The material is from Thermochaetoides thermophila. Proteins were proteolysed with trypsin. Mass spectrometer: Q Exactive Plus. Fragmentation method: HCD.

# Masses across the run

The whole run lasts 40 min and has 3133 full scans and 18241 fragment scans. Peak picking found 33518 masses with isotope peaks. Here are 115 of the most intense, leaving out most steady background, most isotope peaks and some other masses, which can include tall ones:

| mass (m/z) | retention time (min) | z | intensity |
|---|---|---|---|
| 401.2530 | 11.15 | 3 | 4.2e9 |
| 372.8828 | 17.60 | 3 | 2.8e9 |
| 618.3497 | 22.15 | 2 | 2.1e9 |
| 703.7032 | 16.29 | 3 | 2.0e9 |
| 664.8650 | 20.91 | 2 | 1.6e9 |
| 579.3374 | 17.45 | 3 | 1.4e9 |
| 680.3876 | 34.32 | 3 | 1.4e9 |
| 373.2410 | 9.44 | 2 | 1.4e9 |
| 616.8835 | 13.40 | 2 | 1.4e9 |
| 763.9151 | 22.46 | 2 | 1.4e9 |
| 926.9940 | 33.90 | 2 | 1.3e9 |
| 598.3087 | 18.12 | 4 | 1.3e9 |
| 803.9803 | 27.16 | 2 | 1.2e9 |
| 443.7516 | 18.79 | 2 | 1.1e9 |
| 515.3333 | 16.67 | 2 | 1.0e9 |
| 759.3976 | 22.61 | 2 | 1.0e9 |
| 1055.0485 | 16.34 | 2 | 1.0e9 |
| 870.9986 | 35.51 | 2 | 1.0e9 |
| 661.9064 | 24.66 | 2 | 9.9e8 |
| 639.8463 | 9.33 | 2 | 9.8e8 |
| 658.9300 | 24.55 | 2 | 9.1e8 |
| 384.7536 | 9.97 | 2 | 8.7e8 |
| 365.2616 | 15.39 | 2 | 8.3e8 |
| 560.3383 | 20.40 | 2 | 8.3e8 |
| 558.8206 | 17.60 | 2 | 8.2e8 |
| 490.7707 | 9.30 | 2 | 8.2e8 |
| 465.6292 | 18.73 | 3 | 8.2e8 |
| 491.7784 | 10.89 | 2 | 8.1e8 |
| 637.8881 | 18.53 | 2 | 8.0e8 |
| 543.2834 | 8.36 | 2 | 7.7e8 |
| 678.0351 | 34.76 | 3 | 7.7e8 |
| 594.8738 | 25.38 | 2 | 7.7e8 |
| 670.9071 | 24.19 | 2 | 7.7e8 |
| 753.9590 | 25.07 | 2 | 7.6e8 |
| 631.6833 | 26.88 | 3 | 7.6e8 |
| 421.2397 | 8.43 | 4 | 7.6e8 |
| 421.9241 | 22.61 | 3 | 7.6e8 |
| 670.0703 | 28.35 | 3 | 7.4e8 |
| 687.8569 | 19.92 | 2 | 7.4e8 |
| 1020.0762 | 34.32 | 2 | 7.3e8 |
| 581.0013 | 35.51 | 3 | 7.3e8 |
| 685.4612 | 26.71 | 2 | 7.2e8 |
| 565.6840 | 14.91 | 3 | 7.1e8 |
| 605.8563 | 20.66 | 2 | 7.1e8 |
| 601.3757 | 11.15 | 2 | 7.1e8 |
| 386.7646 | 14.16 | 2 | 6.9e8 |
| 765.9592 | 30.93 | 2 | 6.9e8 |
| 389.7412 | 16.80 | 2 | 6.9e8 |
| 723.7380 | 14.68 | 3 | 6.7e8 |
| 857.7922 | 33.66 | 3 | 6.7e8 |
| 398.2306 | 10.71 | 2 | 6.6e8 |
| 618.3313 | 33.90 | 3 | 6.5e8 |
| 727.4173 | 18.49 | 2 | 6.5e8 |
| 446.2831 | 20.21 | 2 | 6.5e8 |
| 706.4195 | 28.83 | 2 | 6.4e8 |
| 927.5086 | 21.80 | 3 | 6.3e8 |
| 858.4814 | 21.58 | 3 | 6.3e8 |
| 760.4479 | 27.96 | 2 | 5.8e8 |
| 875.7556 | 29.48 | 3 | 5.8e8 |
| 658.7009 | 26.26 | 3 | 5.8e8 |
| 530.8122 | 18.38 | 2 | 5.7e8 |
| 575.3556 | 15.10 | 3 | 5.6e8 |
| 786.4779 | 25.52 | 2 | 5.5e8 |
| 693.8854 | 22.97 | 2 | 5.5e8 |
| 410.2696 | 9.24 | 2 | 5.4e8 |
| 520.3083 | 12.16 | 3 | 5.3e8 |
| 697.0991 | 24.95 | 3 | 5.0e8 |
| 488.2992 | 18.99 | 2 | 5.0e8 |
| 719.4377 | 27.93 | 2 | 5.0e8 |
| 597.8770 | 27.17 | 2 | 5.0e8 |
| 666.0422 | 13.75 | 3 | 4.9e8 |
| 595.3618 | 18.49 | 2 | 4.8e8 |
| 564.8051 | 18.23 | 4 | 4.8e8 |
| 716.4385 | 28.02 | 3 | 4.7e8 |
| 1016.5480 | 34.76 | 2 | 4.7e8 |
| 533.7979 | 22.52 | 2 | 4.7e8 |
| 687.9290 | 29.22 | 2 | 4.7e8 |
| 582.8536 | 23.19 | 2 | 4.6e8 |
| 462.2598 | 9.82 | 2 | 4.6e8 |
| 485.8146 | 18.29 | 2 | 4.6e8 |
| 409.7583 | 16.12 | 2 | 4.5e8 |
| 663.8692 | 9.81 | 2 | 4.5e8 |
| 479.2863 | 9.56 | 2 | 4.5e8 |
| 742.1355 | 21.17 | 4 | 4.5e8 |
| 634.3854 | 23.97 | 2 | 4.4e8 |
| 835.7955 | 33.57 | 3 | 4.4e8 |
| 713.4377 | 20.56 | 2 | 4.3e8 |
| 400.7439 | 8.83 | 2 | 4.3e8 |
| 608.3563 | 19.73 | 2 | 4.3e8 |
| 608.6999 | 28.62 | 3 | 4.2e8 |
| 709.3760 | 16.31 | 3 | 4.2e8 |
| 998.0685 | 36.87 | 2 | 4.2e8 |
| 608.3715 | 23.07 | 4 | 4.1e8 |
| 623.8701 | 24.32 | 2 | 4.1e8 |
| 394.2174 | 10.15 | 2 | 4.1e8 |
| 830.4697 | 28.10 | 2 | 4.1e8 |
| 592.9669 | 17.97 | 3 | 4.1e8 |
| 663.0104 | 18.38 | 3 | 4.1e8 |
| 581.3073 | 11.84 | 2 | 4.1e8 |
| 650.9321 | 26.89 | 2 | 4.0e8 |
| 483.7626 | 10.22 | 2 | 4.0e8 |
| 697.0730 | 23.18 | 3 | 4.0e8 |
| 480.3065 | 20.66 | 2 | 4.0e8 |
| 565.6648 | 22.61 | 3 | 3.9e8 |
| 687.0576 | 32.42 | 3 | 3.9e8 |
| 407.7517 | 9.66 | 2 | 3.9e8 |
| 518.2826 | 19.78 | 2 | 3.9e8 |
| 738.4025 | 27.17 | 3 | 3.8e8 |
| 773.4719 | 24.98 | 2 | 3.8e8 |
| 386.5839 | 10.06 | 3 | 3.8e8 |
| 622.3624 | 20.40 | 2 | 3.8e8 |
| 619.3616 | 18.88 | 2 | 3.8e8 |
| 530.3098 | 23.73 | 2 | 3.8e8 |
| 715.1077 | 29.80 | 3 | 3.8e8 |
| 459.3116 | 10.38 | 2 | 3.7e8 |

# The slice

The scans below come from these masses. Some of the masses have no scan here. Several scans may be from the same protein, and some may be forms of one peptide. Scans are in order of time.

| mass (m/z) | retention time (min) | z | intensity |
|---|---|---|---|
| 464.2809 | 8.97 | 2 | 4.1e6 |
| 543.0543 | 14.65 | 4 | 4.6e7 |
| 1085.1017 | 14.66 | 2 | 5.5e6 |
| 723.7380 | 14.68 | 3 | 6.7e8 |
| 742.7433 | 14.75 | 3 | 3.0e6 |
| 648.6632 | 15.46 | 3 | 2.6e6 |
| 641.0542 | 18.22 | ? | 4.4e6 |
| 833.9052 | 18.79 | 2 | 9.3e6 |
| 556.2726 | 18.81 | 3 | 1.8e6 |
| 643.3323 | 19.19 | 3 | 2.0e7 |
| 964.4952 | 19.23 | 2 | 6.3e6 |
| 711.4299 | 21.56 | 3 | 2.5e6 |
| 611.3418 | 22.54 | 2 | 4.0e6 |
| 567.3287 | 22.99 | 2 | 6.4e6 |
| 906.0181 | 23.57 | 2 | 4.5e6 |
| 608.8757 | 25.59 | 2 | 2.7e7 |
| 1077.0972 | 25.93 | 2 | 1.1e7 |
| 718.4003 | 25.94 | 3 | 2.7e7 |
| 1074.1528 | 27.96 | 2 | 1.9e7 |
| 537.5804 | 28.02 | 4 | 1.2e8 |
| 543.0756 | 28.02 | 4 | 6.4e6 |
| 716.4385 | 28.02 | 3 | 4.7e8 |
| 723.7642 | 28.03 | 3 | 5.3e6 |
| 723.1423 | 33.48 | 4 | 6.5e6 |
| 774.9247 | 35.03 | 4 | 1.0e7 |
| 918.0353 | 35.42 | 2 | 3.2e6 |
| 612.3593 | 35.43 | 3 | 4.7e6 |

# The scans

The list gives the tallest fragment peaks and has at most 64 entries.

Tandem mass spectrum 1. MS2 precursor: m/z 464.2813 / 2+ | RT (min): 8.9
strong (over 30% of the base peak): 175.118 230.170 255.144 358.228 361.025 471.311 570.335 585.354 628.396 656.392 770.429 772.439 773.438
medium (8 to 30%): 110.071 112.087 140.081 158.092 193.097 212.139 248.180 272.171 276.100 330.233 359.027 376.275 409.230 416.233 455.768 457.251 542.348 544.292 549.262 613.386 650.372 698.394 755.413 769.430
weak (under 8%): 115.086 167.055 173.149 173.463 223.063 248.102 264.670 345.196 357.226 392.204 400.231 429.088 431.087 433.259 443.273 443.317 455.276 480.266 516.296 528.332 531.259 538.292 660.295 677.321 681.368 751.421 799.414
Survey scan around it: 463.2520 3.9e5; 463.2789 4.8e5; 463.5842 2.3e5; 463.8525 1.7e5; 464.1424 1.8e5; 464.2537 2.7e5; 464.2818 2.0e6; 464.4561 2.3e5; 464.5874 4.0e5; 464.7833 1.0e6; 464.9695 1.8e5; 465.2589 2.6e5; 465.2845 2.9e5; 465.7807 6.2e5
Peak labels:
112.09  imm R-NH3
158.09  y1-NH3
175.12  y1
230.17  whole tag
255.14  y2-NH3
272.17  y2
330.23  a1
358.23  b1
400.23  y4
443.32  a2
455.28  precursor-H2O^2
455.77  precursor-NH3^2
457.25  y5
471.31  b2
528.33  b3
570.34  y6
585.35  b4
628.40  a5
656.39  b5
Top hit: [TMT6plex]-QIGGAPR (99%)
Another precursor seems to contribute: [TMT6plex]-DAQPTGLAPHR [z=3] - y3 409.23, b2 416.23, y4 480.27, b3 544.29, y6 650.37, y7 751.42, b6 799.41

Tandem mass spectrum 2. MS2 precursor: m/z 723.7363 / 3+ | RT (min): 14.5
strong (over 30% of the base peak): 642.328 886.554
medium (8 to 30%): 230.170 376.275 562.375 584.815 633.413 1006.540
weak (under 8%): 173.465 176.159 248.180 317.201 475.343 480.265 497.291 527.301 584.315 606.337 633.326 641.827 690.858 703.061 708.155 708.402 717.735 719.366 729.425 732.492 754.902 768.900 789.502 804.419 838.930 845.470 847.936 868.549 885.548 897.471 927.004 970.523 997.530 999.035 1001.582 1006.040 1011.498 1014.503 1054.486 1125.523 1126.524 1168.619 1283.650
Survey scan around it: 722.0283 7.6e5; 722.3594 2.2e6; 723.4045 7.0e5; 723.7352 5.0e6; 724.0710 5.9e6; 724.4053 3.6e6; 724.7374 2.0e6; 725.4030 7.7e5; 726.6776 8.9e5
Peak labels:
230.17  whole tag
317.20  b1
376.28  y1
475.34  y2
480.27  b2
527.30  b5^2
562.38  y3
584.82  b6^2
633.33  b7-H2O^2
633.41  y4
642.33  b7^2
690.86  b8^2
717.74  precursor-H2O^3
719.37  b9^2
768.90  b10^2
789.50  y6
804.42  b11^2
838.93  b12-H2O^2
845.47  y12^2
847.94  b12^2
868.55  y7-H2O
886.55  y7
897.47  b13^2
927.00  y13^2
1001.58  y8
1168.62  b6
1283.65  b7
Top hit: [TMT6plex]-SYSK[TMT6plex]EDDPGVASVK[TMT6plex] (99%)

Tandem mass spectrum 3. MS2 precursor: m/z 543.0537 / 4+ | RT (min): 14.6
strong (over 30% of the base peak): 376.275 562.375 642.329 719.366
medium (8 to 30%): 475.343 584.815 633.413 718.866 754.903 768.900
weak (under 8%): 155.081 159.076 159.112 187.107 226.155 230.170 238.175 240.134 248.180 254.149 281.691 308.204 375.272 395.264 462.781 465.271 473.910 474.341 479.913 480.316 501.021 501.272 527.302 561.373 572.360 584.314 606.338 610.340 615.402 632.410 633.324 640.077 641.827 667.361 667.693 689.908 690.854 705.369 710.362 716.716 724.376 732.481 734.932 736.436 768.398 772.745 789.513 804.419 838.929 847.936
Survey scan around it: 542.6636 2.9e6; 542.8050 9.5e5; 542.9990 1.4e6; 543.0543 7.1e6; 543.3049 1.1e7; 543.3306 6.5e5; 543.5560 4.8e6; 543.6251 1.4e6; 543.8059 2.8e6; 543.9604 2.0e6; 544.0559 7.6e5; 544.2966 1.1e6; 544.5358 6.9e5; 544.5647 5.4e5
The same neutral mass as scan 2, in a different charge state and at about the same time. Recurring here: that scan's b9^2, b10^2, b11^2, b12^2, y1, y2, y3 and y4.
Peak labels:
155.08  internal PG
159.08  internal AS
159.11  internal SV-CO
187.11  internal SV
230.17  whole tag
238.18  y2^2
254.15  internal PGV
281.69  y3^2
308.20  y4-H2O^2
376.28  y1
462.78  b4^2
475.34  y2
527.30  b5^2
562.38  y3
584.82  b6^2
615.40  y4-H2O
633.32  b7-H2O^2
633.41  y4
642.33  b7^2
690.85  b8^2
710.36  b9-H2O^2
719.37  b9^2
732.48  y5
768.90  b10^2
804.42  b11^2
838.93  b12-H2O^2
847.94  b12^2
Top hit: [TMT6plex]-SYSK[TMT6plex]EDDPGVASVK[TMT6plex] (99%)

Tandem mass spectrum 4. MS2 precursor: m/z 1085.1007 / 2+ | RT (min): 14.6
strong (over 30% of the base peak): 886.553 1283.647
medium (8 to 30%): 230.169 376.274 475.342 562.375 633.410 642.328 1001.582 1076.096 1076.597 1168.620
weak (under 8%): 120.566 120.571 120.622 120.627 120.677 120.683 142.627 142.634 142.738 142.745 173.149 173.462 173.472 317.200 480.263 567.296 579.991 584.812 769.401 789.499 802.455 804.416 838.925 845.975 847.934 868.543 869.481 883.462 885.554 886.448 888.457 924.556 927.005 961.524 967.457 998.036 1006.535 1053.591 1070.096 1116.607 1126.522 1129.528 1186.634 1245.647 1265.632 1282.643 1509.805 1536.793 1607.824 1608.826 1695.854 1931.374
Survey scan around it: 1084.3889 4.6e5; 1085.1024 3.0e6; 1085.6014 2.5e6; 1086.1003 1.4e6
Same neutral mass as scan 2, in a different charge state and at about the same time. The peaks in common include scan 2's y1, y2, y3, y4, y6, y7, y8 and y13^2.
Peak labels:
230.17  whole tag
317.20  b1
376.27  y1
475.34  y2
480.26  b2
562.38  y3
567.30  b3
633.41  y4
642.33  b7^2
789.50  y6
804.42  b11^2
838.93  b12-H2O^2
847.93  b12^2
868.54  y7-H2O
886.55  y7
888.46  b13-H2O^2
924.56  b4
927.01  y13^2
1001.58  y8
1053.59  b5
1076.10  precursor-H2O^2
1076.60  precursor-H2O^2 13C
1116.61  y9
1168.62  b6
1245.65  y10
1265.63  b7-H2O
1283.65  b7
1536.79  b10
1607.82  b11
1608.83  b11 13C
Top hit: [TMT6plex]-SYSK[TMT6plex]EDDPGVASVK[TMT6plex] (99%)

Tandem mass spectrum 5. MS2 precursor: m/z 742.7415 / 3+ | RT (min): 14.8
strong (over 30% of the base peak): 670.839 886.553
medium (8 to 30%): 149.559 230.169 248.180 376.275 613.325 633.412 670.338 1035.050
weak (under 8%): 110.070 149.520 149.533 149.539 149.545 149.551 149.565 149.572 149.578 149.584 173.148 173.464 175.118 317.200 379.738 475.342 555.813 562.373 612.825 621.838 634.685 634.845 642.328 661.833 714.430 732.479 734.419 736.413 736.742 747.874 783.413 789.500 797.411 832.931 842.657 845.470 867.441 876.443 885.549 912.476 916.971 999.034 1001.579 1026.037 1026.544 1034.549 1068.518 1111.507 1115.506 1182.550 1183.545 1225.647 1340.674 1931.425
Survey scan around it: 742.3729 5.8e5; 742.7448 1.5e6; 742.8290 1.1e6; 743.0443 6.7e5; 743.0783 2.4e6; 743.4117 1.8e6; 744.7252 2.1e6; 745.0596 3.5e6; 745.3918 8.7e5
Compared with scan 2, the neutral mass is about 57.02 Da heavier. Shared peaks include that scan's b1, y1, y2, y3, y4, y6, y7 and y8. Moved by the same mass, divided by the ion's charge: that scan's b5^2 to 555.81, b6 to 1225.65, b6^2 to 613.33, b7 to 1340.67, b7^2 to 670.84.
Peak labels:
230.17  whole tag
317.20  b1
376.28  y1
475.34  y2
555.81  b5^2
562.37  y3
613.33  b6^2
633.41  y4
661.83  b7-H2O^2
670.84  b7^2
732.48  y5
736.74  precursor-H2O^3
747.87  b9^2
789.50  y6
797.41  b10^2
832.93  b11^2
867.44  b12-H2O^2
876.44  b12^2
886.55  y7
916.97  b13-H2O^2
1001.58  y8
1225.65  b6
1340.67  b7
Top hit: [TMT6plex]-SYSK[TMT6plex]E[Carbamidomethyl]DDPGVASVK[TMT6plex] (60%)

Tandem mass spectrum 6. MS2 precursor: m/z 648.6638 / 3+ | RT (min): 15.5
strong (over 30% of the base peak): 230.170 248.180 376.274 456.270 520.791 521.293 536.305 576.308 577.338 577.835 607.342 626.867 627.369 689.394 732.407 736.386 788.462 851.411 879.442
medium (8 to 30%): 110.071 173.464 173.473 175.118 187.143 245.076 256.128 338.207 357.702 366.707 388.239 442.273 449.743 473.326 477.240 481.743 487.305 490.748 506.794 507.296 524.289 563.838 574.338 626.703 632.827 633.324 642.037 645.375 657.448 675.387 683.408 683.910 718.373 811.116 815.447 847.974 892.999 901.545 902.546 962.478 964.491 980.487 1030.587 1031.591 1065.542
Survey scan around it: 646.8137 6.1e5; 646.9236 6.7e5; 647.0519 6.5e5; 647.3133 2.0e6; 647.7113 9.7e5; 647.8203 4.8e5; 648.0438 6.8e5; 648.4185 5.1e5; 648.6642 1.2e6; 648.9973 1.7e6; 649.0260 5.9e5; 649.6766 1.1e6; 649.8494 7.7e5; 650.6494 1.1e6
Peak labels:
230.17  whole tag
376.27  y1
388.24  b2
487.31  b3
536.31  y2
574.34  b4
607.34  y3
675.39  b5
718.37  y4-H2O
732.41  b6
736.39  y4
815.45  b7-CH4SO
851.41  y5
879.44  b7
962.48  b8-H2O
964.49  y6
980.49  b8
1065.54  y7
Top hit: [TMT6plex]-ASVSTGM[Oxidation]TLDEAC[Carbamidomethyl]K[TMT6plex] (99%)

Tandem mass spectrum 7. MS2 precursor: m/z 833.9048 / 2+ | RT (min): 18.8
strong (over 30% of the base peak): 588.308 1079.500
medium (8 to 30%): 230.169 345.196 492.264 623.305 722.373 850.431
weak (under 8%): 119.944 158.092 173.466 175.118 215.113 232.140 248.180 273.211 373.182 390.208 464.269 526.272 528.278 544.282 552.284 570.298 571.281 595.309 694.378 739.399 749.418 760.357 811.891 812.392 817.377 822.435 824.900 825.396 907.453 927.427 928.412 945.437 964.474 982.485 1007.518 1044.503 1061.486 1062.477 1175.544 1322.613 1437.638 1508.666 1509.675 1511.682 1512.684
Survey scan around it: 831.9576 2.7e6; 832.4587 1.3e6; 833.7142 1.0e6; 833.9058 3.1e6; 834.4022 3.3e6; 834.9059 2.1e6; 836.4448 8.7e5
Peak labels:
158.09  y1-NH3
175.12  y1
215.11  y2-NH3
230.17  whole tag
232.14  y2
345.20  b1
373.18  y4-NH3
390.21  y4
464.27  a2
492.26  b2
570.30  y6-H2O
571.28  y6-NH3
588.31  y6
595.31  a3
623.31  b3
694.38  a4
722.37  b4
760.36  y8
817.38  y9
822.44  a5
824.90  precursor-H2O^2
825.40  precursor-NH3^2
850.43  b5
907.45  b6
927.43  y10-H2O
928.41  y10-NH3
945.44  y10
964.47  b7
1044.50  y11
1061.49  b8-H2O
1062.48  b8-NH3
1079.50  b8
1175.54  y12
1322.61  y13
Top hit: [TMT6plex]-DFMVQGGDPTGTGR (99%)

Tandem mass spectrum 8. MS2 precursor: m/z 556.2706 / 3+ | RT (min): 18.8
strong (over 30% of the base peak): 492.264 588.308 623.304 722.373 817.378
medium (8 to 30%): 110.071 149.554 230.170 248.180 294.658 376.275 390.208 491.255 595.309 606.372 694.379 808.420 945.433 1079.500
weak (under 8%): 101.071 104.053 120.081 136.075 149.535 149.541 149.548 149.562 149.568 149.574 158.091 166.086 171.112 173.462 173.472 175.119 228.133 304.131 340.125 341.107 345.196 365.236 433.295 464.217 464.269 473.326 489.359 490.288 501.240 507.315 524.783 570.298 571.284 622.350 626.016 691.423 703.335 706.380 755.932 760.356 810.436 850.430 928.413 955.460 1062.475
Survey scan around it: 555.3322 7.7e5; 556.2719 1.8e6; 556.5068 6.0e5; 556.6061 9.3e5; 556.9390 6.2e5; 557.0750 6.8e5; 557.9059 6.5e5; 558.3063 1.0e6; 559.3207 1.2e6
The same neutral mass as scan 7, at another charge and at about the same time. Shared peaks include that scan's b5, b8, y1, y4, y6, y8, y9 and y10.
Peak labels:
101.07  imm Q
104.05  imm M
120.08  imm F
158.09  y1-NH3
175.12  y1
228.13  internal VQ
230.17  whole tag
294.66  y6^2
345.20  b1
390.21  y4
464.22  y10-H2O^2
464.27  a2
491.26  y5
492.26  b2
570.30  y6-H2O
571.28  y6-NH3
588.31  y6
595.31  a3
623.30  b3
694.38  a4
703.34  y7
722.37  b4
760.36  y8
817.38  y9
850.43  b5
928.41  y10-NH3
945.43  y10
1062.48  b8-NH3
1079.50  b8
Top hit: [TMT6plex]-DFMVQGGDPTGTGR (99%)

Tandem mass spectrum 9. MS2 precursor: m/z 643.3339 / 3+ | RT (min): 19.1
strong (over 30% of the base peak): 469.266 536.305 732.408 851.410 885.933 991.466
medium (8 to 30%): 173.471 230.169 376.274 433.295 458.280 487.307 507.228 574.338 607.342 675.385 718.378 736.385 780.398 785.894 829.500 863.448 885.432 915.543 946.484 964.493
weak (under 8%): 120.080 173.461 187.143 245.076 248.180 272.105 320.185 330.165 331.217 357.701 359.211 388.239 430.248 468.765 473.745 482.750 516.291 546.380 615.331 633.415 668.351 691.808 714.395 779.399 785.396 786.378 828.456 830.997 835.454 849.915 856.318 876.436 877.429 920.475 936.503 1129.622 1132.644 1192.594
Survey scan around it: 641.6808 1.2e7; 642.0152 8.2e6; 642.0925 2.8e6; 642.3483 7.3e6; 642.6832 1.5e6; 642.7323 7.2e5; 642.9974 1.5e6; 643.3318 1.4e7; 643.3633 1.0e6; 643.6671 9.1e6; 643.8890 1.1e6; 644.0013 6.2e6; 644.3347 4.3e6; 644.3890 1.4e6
Relative to scan 6, this peptide measures about 15.99 Da lighter. Recurring here: scan 6's b4, b5, b6, y1, y2, y3, y4 and y5. Moved by the same mass: that scan's b7 to 863.45, b8 to 964.49.
Peak labels:
230.17  whole tag
330.17  internal TLD
376.27  y1
388.24  b2
473.75  y6-H2O^2
482.75  y6^2
487.31  b3
536.31  y2
574.34  b4
607.34  y3
675.39  b5
714.40  b6-H2O
718.38  y4-H2O
732.41  b6
736.39  y4
835.45  a7
851.41  y5
863.45  b7
936.50  a8
946.48  b8-H2O
964.49  b8
1192.59  b10
Top hit: [TMT6plex]-ASVSTGMTLDEAC[Carbamidomethyl]K[TMT6plex] (99%)

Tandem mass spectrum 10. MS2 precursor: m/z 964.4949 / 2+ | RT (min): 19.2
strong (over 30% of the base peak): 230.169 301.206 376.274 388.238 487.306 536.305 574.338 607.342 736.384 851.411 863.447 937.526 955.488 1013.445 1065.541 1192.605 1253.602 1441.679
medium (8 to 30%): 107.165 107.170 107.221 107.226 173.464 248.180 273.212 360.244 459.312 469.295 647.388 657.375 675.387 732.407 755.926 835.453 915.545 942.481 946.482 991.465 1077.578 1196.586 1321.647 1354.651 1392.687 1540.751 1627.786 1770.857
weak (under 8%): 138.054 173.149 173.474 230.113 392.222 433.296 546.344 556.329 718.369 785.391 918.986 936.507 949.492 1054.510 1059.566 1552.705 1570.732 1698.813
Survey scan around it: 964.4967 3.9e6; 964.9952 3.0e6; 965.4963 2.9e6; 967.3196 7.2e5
Same neutral mass as scan 9, at another charge and at about the same time. Recurring here: scan 9's b6, b7, b10, y1, y2, y3, y4 and y5.
Peak labels:
230.17  whole tag
273.21  a1
301.21  b1
360.24  a2
376.27  y1
388.24  b2
459.31  a3
469.30  b3-H2O
487.31  b3
536.31  y2
546.34  a4
556.33  b4-H2O
574.34  b4
607.34  y3
647.39  a5
657.38  b5-H2O
675.39  b5
718.37  y4-H2O
732.41  b6
736.38  y4
835.45  a7
851.41  y5
863.45  b7
946.48  b8-H2O
955.49  precursor-H2O^2
1059.57  b9-H2O
1065.54  y7
1077.58  b9
1192.61  b10
1196.59  y8
1253.60  y9
1321.65  b11
1354.65  y10
1392.69  b12
1441.68  y11
1540.75  y12
1552.71  b13
1627.79  y13
Top hit: [TMT6plex]-ASVSTGMTLDEAC[Carbamidomethyl]K[TMT6plex] (99%)

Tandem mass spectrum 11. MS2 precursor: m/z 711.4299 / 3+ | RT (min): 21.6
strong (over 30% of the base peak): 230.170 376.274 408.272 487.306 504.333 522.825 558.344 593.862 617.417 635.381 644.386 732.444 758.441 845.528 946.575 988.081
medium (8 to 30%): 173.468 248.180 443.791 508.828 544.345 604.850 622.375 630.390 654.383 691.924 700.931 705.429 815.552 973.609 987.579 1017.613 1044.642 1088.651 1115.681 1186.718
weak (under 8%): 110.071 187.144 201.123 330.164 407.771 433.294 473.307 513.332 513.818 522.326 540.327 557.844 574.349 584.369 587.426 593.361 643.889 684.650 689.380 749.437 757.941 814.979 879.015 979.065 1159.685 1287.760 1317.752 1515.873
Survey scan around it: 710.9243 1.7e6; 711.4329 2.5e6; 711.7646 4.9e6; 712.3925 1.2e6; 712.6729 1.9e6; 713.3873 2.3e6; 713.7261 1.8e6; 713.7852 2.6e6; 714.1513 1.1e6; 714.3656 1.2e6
Peak labels:
230.17  whole tag
330.16  internal TLD
376.27  y1
408.27  b3^2
443.79  b4^2
487.31  b5^2
504.33  y2
513.82  b6-H2O^2
522.83  b6^2
558.34  b7^2
587.43  b1
593.86  b8^2
617.42  y3
635.38  b9-H2O^2
644.39  b9^2
691.92  b10-H2O^2
700.93  b10^2
705.43  precursor-H2O^3
732.44  y4
749.44  b11-H2O^2
758.44  b11^2
814.98  b12^2
845.53  y5
879.02  b13^2
946.58  y6
973.61  b5
1017.61  y7
1044.64  b6
1088.65  y8
1115.68  b7
1159.69  y9
1186.72  b8
1287.76  b9
1317.75  y11
1515.87  b11
Top hit: [TMT6plex]-K[TMT6plex]LDASAAATLDIQK[TMT6plex] (99%)

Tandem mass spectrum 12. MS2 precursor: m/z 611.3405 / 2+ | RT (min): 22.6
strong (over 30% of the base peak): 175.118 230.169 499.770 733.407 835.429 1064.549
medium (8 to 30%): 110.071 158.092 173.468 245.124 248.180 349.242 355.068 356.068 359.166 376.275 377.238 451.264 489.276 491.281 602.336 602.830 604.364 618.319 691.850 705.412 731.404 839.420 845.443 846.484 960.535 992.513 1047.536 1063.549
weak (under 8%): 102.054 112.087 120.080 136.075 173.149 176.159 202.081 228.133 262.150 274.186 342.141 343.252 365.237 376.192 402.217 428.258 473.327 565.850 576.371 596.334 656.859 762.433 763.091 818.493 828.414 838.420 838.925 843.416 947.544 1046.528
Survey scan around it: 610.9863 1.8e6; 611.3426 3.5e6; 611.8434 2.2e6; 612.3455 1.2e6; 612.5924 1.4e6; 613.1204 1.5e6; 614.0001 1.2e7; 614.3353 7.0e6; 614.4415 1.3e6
Peak labels:
102.05  imm E
112.09  imm R-NH3
120.08  imm F
158.09  y1-NH3
175.12  y1
230.17  whole tag
245.12  y2-NH3
262.15  y2
349.24  a1
359.17  y3-NH3
376.19  y3
377.24  b1
489.28  y4
491.28  b2
576.37  a3
602.34  precursor-H2O^2
602.83  precursor-NH3^2
604.36  b3
618.32  y5
705.41  a4
731.40  y6
733.41  b4
818.49  a5
828.41  y7-NH3
845.44  y7
846.48  b5
960.54  b6
Top hit: [TMT6plex]-FNLEINSR (99%)

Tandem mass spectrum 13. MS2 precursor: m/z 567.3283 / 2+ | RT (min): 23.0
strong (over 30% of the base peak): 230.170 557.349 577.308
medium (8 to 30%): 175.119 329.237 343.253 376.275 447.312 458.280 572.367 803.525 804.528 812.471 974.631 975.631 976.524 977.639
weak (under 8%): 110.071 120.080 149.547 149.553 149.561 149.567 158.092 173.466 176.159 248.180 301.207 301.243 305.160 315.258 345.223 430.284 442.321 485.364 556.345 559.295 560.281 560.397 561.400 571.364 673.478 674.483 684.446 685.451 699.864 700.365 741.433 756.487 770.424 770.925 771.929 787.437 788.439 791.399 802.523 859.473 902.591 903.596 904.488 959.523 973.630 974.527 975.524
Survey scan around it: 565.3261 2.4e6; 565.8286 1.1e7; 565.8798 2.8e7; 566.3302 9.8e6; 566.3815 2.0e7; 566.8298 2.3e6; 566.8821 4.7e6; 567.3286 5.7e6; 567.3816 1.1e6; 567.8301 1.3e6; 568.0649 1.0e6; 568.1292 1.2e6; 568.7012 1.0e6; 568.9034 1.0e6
Peak labels:
120.08  imm F
158.09  y1-NH3
175.12  y1
230.17  whole tag
305.16  y2-NH3
315.26  a1
343.25  b1
442.32  b2
557.35  b3
559.30  y5-H2O
560.28  y5-NH3
577.31  y5
741.43  b5
791.40  y7
812.47  b6
Top hit: [TMT6plex]-LVDPSAFR (99%)

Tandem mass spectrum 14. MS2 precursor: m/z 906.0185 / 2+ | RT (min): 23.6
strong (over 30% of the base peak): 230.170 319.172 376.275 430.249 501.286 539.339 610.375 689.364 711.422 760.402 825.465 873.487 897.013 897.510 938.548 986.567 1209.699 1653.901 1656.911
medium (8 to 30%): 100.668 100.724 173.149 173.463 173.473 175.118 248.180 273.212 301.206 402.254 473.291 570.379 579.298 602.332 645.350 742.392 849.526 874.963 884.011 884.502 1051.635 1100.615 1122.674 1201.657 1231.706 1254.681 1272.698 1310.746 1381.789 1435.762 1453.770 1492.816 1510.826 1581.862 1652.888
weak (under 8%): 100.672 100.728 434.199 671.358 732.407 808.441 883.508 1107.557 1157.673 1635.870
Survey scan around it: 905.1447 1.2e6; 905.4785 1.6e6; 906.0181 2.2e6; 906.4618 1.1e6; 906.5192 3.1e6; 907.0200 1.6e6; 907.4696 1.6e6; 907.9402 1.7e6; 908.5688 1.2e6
Peak labels:
230.17  whole tag
273.21  a1
301.21  b1
376.28  y1
402.25  a2
430.25  b2
473.29  a3
501.29  b3
539.34  y2
602.33  b4
610.38  y3
671.36  b5-H2O
689.36  b5
711.42  y4
732.41  a6
742.39  b6-H2O
760.40  b6
808.44  y5-NH3
825.47  y5
873.49  b7
897.01  precursor-H2O^2
897.51  precursor-NH3^2
938.55  y6
986.57  b8
1051.64  y7
1100.62  b9
1122.67  y8
1201.66  b10
1209.70  y9
1254.68  b11-H2O
1272.70  b11
1310.75  y10
1381.79  y11
1435.76  b12
1492.82  y12-H2O
1510.83  y12
Top hit: [TMT6plex]-AEATSALLNTAYK[TMT6plex] (99%)

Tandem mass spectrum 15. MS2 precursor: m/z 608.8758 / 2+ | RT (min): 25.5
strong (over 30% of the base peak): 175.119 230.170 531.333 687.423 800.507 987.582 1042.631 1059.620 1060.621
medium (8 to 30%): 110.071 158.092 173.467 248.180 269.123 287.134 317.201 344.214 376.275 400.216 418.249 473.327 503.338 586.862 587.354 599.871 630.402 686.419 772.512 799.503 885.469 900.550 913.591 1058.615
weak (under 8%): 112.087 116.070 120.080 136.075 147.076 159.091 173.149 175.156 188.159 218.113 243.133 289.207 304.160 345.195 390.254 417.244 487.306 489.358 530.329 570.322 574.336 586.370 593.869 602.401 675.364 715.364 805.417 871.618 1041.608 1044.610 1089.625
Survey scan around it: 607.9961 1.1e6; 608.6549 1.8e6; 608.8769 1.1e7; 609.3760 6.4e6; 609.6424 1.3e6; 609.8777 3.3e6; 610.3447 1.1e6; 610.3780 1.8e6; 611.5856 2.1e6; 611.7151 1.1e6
Peak labels:
112.09  imm R-NH3
158.09  y1-NH3
175.12  y1
230.17  whole tag
243.13  internal IE
287.13  y2-NH3
289.21  a1
304.16  y2
317.20  b1
390.25  a2
400.22  y3-NH3
417.24  y3
418.25  b2
503.34  a3
530.33  y4
531.33  b3
570.32  y5-NH3
587.35  y5
599.87  precursor-H2O^2
630.40  b4
686.42  y6
687.42  b5
772.51  a6
799.50  y7
800.51  b6
900.55  y8
913.59  b7
1042.63  b8
Top hit: [TMT6plex]-STIVGLIER (99%)

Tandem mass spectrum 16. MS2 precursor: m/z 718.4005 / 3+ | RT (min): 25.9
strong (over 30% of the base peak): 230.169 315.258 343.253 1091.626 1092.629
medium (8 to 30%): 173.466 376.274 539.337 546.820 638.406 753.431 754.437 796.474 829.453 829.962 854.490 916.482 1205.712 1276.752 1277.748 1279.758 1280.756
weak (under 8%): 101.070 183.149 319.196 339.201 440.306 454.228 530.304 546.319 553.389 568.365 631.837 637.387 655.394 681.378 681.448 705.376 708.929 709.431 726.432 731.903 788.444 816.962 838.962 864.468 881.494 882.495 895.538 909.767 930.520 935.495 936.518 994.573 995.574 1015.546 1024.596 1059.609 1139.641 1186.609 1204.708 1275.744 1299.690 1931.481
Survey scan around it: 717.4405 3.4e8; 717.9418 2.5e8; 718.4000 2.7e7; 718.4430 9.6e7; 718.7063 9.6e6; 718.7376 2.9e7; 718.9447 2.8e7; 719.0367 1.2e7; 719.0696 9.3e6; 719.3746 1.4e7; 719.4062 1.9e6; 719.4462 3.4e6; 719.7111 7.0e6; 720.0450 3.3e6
Peak labels:
101.07  imm Q
230.17  whole tag
315.26  a1
343.25  b1
440.31  b2
530.30  y4
568.37  b3
637.39  b4-H2O
655.39  b4
705.38  y13-H2O^2
726.43  b5
829.45  y7
854.49  b6
916.48  y8
1015.55  y9
1024.60  b8
1186.61  y11
1299.69  y12
Top hit: [TMT6plex]-IPQSAQLGNVSGLENQLR (99%)

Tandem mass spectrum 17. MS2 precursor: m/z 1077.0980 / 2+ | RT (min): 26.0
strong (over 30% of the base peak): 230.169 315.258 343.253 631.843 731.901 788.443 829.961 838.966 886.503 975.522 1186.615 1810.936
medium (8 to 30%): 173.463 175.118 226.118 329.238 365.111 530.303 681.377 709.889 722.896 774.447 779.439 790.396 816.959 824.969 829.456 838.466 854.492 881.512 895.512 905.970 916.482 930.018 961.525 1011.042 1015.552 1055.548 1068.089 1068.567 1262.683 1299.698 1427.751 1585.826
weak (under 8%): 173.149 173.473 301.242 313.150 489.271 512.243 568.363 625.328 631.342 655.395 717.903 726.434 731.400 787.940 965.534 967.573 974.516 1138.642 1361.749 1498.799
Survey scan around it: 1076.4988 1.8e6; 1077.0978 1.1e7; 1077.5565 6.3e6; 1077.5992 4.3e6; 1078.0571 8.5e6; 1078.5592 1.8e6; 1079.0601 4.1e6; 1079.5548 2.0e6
Same neutral mass as scan 16, in a different charge state and at about the same time. Recurring here: that scan's b5, b6, y4, y7, y8, y9, y11 and y12.
Peak labels:
175.12  y1
230.17  whole tag
313.15  internal PQS
315.26  a1
343.25  b1
512.24  internal PQSAQ
530.30  y4
568.36  b3
625.33  internal PQSAQL
655.40  b4
726.43  b5
829.46  y7
854.49  b6
905.97  y17^2
916.48  y8
967.57  b7
1015.55  y9
1068.09  precursor-H2O^2
1138.64  b9
1186.62  y11
1299.70  y12
1427.75  y13
1498.80  y14
1585.83  y15
1810.94  y17
Top hit: [TMT6plex]-IPQSAQLGNVSGLENQLR (99%)
Another precursor seems to contribute: [TMT6plex]-VC[Carbamidomethyl]TAEK[TMT6plex]DVTLTLC[Carbamidomethyl]AD [z=2] - y3 365.11, b2 489.27, b5 790.40, b7 1262.68, b8 1361.75

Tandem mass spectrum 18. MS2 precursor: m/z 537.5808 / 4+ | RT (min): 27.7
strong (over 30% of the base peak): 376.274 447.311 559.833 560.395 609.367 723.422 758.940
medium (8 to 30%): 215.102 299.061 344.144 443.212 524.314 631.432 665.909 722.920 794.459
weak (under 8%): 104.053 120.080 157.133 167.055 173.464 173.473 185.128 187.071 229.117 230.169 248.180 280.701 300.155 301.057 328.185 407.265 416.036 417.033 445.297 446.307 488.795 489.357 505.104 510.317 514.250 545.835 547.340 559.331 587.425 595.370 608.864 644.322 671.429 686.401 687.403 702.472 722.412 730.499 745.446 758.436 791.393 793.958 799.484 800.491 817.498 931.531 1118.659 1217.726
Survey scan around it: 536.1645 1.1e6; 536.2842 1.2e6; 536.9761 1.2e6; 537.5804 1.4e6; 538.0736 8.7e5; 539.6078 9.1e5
Peak labels:
157.13  internal AI-CO
185.13  internal AI
187.07  internal DA
229.12  internal LD
230.17  whole tag
280.70  y3^2
300.16  internal LDA
328.19  internal VLD
376.27  y1
407.27  b3^2
447.31  y2
488.80  b4^2
524.31  b5^2
559.83  b6^2
560.40  y3
587.43  b1
609.37  b7^2
631.43  y4
665.91  b8^2
702.47  y5
723.42  b9^2
758.94  b10^2
794.46  b11^2
799.48  y6-H2O
817.50  y6
1118.66  b6
1217.73  b7
Top hit: [TMT6plex]-K[TMT6plex]PEYAAVLDAAIAK[TMT6plex] (99%)

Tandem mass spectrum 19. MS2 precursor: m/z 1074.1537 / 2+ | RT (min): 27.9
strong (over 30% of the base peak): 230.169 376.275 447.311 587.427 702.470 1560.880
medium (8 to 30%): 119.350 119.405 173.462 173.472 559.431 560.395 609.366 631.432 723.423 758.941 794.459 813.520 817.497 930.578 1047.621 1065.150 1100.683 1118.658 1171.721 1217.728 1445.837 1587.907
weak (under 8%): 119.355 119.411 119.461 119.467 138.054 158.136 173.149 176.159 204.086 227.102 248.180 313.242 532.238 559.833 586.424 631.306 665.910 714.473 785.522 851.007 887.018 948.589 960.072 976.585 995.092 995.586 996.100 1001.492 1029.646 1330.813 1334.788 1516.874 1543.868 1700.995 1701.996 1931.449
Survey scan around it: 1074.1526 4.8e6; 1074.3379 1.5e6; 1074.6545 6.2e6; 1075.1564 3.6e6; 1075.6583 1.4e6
Same neutral mass as scan 18, in a different charge state and at about the same time. Recurring here: scan 18's b10^2, b11^2, y1, y2, y3, y4, y5 and y6.
Peak labels:
227.10  internal PE
230.17  whole tag
376.28  y1
447.31  y2
532.24  internal PEYAA
559.43  a1
560.40  y3
587.43  b1
609.37  b7^2
631.31  internal PEYAAV
631.43  y4
665.91  b8^2
702.47  y5
723.42  b9^2
758.94  b10^2
785.52  a3
794.46  b11^2
813.52  b3
817.50  y6
851.01  b12^2
930.58  y7
948.59  a4
976.59  b4
1029.65  y8
1047.62  b5
1065.15  precursor-H2O^2
1100.68  y9
1118.66  b6
1171.72  y10
1217.73  b7
1330.81  b8
1334.79  y11
1445.84  b9
1516.87  b10
1560.88  y13
1587.91  b11
1701.00  b12
1702.00  b12 13C
Top hit: [TMT6plex]-K[TMT6plex]PEYAAVLDAAIAK[TMT6plex] (99%)

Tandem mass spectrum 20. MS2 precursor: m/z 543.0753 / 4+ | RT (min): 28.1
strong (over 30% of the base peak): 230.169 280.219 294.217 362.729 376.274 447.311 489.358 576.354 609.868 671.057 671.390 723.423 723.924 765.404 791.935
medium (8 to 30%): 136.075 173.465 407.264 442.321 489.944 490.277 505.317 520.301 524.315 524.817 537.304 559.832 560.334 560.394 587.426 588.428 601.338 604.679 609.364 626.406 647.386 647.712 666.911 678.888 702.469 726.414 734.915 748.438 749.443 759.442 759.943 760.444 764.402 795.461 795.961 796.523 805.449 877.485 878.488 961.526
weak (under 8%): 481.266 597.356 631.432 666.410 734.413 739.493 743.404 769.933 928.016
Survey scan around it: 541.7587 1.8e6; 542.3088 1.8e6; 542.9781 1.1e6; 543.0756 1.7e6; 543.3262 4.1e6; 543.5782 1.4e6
Compared with scan 18, this peptide measures about 21.98 Da heavier. Shared peaks include that scan's b5^2, b6^2, b7^2, y1, y2, y3, y4 and y5. Shifted by that mass, divided by the ion's charge: scan 18's b9^2 to 734.41, b10^2 to 769.93, b11^2 to 805.45.
Peak labels:
136.08  imm Y
230.17  whole tag
294.22  b1^2
376.27  y1
407.26  b3^2
447.31  y2
524.32  b5^2
524.82  b5^2 13C
559.83  b6^2
560.33  b6^2 13C
560.39  y3
587.43  b1
597.36  y10^2
609.36  b7^2
631.43  y4
678.89  y11^2
702.47  y5
734.41  b9^2
734.92  b9^2 13C
743.40  y12^2
769.93  b10^2
791.94  y13^2
805.45  b11^2
Top hit: [TMT6plex]-K[TMT6plex]PEYAAVLDAAIAK[TMT6plex] with a sodium ion in place of a proton (+21.982 Da); the site is not settled (90%)

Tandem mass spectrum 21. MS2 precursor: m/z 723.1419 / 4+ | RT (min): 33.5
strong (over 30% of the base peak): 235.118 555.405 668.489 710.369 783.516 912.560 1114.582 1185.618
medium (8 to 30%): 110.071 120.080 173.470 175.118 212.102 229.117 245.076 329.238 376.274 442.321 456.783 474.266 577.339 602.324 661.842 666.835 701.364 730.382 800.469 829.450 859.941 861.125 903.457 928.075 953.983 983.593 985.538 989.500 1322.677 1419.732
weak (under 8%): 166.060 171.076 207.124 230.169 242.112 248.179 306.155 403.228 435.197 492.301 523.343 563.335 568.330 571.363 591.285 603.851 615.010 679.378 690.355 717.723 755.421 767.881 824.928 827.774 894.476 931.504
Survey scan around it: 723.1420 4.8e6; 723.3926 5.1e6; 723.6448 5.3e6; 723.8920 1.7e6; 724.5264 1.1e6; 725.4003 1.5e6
Peak labels:
110.07  imm H
175.12  y1
207.12  internal PH-CO
229.12  internal LD
230.17  whole tag
235.12  internal PH
245.08  internal DE
306.16  internal PHA
329.24  b1
403.23  y3
435.20  internal PHAE
442.32  b2
474.27  y4
555.41  b3
591.29  internal PHAEGV
602.32  y5
661.84  y12^2
668.49  b4
701.36  y13-H2O^2
710.37  y13^2
730.38  y6
767.88  y14^2
783.52  b5
829.45  y7
859.94  y16^2
903.46  y17^2
912.56  b6
953.98  y18^2
983.59  b7
985.54  y9
989.50  y19^2
1114.58  y10
1185.62  y11
1322.68  y12
1419.73  y13
Top hit: [TMT6plex]-VLLLDEATSALDPHAEGVVQQALDR (99%)

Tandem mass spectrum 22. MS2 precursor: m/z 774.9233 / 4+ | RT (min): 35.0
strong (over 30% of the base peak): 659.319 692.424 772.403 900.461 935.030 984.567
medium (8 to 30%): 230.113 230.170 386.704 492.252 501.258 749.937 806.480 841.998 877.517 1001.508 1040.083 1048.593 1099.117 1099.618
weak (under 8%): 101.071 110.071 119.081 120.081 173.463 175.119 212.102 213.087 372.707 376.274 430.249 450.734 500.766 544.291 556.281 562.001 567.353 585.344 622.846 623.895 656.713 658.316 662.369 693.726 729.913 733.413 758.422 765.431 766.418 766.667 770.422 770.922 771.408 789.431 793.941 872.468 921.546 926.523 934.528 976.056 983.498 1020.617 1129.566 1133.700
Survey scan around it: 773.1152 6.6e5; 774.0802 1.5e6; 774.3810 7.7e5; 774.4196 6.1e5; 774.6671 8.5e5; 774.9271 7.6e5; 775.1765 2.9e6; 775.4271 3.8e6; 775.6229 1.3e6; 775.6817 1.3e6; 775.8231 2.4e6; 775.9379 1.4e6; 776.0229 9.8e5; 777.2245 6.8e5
Peak labels: none
Top hit: no peptide assigned

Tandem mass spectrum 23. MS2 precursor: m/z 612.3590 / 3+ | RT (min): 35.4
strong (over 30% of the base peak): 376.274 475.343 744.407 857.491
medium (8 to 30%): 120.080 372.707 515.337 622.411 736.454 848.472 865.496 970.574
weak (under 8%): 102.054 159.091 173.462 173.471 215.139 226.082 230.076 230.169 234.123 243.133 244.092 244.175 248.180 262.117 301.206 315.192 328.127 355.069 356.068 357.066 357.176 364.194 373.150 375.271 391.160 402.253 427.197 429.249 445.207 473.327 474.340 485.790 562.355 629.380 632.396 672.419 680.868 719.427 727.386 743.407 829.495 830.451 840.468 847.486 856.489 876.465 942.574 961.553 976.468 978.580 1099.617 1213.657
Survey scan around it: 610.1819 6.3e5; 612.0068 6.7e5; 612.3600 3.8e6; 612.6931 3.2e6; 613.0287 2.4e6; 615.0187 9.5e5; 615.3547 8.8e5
Peak labels:
102.05  imm E
120.08  imm F
215.14  internal TL
226.08  internal EN-H2O
230.08  internal ND
230.17  whole tag
234.12  internal NF-CO
243.13  internal IE
244.09  internal EN
262.12  internal NF
301.21  b1
357.18  internal IEN
373.15  internal ENF-H2O
376.27  y1
391.16  internal ENF
402.25  b2
475.34  y2
515.34  b3
622.41  y3
629.38  b4
719.43  y4-NH3
727.39  b5-NH3
736.45  y4
744.41  b5
829.50  a6
840.47  b6-NH3
847.49  y5-H2O
848.47  y5-NH3
857.49  b6
865.50  y5
942.57  a7
961.55  y6-NH3
970.57  b7
978.58  y6
1099.62  b8
1213.66  b9
Top hit: [TMT6plex]-ATLNDLIENFVK[TMT6plex] (99%)

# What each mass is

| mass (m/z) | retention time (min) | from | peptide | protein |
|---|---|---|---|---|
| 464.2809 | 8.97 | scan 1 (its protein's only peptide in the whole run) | [TMT6plex]-QIGGAPR | AP-2 complex subunit alpha (G0RY58) (rests on one peptide) |
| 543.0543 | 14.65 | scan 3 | [TMT6plex]-SYSK[TMT6plex]EDDPGVASVK[TMT6plex] | Transaldolase (G0S1F6) |
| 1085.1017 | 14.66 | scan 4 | [TMT6plex]-SYSK[TMT6plex]EDDPGVASVK[TMT6plex] | Transaldolase (G0S1F6) |
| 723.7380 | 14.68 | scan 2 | [TMT6plex]-SYSK[TMT6plex]EDDPGVASVK[TMT6plex] | Transaldolase (G0S1F6) |
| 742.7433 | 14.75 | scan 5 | [TMT6plex]-SYSK[TMT6plex]E[Carbamidomethyl]DDPGVASVK[TMT6plex] (uncertain) | Transaldolase (G0S1F6), if the peptide is right |
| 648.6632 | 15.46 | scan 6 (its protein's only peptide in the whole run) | [TMT6plex]-ASVSTGM[Oxidation]TLDEAC[Carbamidomethyl]K[TMT6plex] | Mitochondrial import inner membrane translocase subunit TIM16 (G0S956) (rests on one peptide) |
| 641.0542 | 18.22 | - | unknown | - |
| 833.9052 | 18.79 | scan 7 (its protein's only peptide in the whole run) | [TMT6plex]-DFMVQGGDPTGTGR | Peptidyl-prolyl cis-trans isomerase (G0S1V3) (rests on one peptide) |
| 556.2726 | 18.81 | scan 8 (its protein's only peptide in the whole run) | [TMT6plex]-DFMVQGGDPTGTGR | Peptidyl-prolyl cis-trans isomerase (G0S1V3) (rests on one peptide) |
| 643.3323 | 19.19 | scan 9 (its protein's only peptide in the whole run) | [TMT6plex]-ASVSTGMTLDEAC[Carbamidomethyl]K[TMT6plex] | Mitochondrial import inner membrane translocase subunit TIM16 (G0S956) (rests on one peptide) |
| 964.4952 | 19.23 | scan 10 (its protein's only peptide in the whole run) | [TMT6plex]-ASVSTGMTLDEAC[Carbamidomethyl]K[TMT6plex] | Mitochondrial import inner membrane translocase subunit TIM16 (G0S956) (rests on one peptide) |
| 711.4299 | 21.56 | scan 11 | [TMT6plex]-K[TMT6plex]LDASAAATLDIQK[TMT6plex] | Transaldolase (G0S1F6) |
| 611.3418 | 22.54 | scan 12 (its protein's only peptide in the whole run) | [TMT6plex]-FNLEINSR | Aspartokinase (G0SGW2) (rests on one peptide) |
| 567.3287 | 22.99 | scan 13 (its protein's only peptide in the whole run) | [TMT6plex]-LVDPSAFR | Nitrogen regulatory protein areA GATA-like domain-containing protein (G0S1E8) (rests on one peptide) |
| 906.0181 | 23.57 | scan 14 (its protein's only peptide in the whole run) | [TMT6plex]-AEATSALLNTAYK[TMT6plex] | Putative Co-chaperone protein (G0RZP1) (rests on one peptide) |
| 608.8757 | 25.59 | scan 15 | [TMT6plex]-STIVGLIER | Uncharacterized protein (G0SG01) |
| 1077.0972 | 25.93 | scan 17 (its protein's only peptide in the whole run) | [TMT6plex]-IPQSAQLGNVSGLENQLR | t-SNARE coiled-coil homology domain-containing protein (G0SAW9) (rests on one peptide) |
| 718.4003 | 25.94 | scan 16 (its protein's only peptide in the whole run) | [TMT6plex]-IPQSAQLGNVSGLENQLR | t-SNARE coiled-coil homology domain-containing protein (G0SAW9) (rests on one peptide) |
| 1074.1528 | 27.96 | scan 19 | [TMT6plex]-K[TMT6plex]PEYAAVLDAAIAK[TMT6plex] | Transaldolase (G0S1F6) |
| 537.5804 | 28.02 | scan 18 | [TMT6plex]-K[TMT6plex]PEYAAVLDAAIAK[TMT6plex] | Transaldolase (G0S1F6) |
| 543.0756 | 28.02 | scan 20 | [TMT6plex]-K[TMT6plex]PEYAAVLDAAIAK[TMT6plex] + a sodium ion in place of a proton (+21.982 Da) (site open) | Transaldolase (G0S1F6) |
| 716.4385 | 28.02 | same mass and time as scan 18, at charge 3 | [TMT6plex]-K[TMT6plex]PEYAAVLDAAIAK[TMT6plex] | Transaldolase (G0S1F6) |
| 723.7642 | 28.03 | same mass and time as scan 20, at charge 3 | [TMT6plex]-K[TMT6plex]PEYAAVLDAAIAK[TMT6plex] and a sodium ion in place of a proton (+21.982 Da), position not fixed by the fragments | Transaldolase (G0S1F6) |
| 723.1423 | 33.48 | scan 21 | [TMT6plex]-VLLLDEATSALDPHAEGVVQQALDR | Uncharacterized protein (G0SG01) |
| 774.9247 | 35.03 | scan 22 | unknown | - |
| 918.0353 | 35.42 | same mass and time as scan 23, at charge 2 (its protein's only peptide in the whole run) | [TMT6plex]-ATLNDLIENFVK[TMT6plex] | Ubiquitin-activating enzyme-like protein (G0RZ54) (rests on one peptide) |
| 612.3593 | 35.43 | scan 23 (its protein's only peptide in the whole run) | [TMT6plex]-ATLNDLIENFVK[TMT6plex] | Ubiquitin-activating enzyme-like protein (G0RZ54) (rests on one peptide) |

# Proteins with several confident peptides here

- Scans 2, 3, 4, 11, 18, 19 and 20: 3 peptides of Transaldolase (CTHT_0013420, G0S1F6, Chaetomium thermophilum). These scans cover residues 46-59, 191-204 and 259-272 of its 321 residues. Scan 5 may belong here too.
- Scans 15 and 21: 2 peptides of Uncharacterized protein (CTHT_0072760, G0SG01, Chaetomium thermophilum). These scans cover residues 432-440 and 558-582 of its 1269 residues.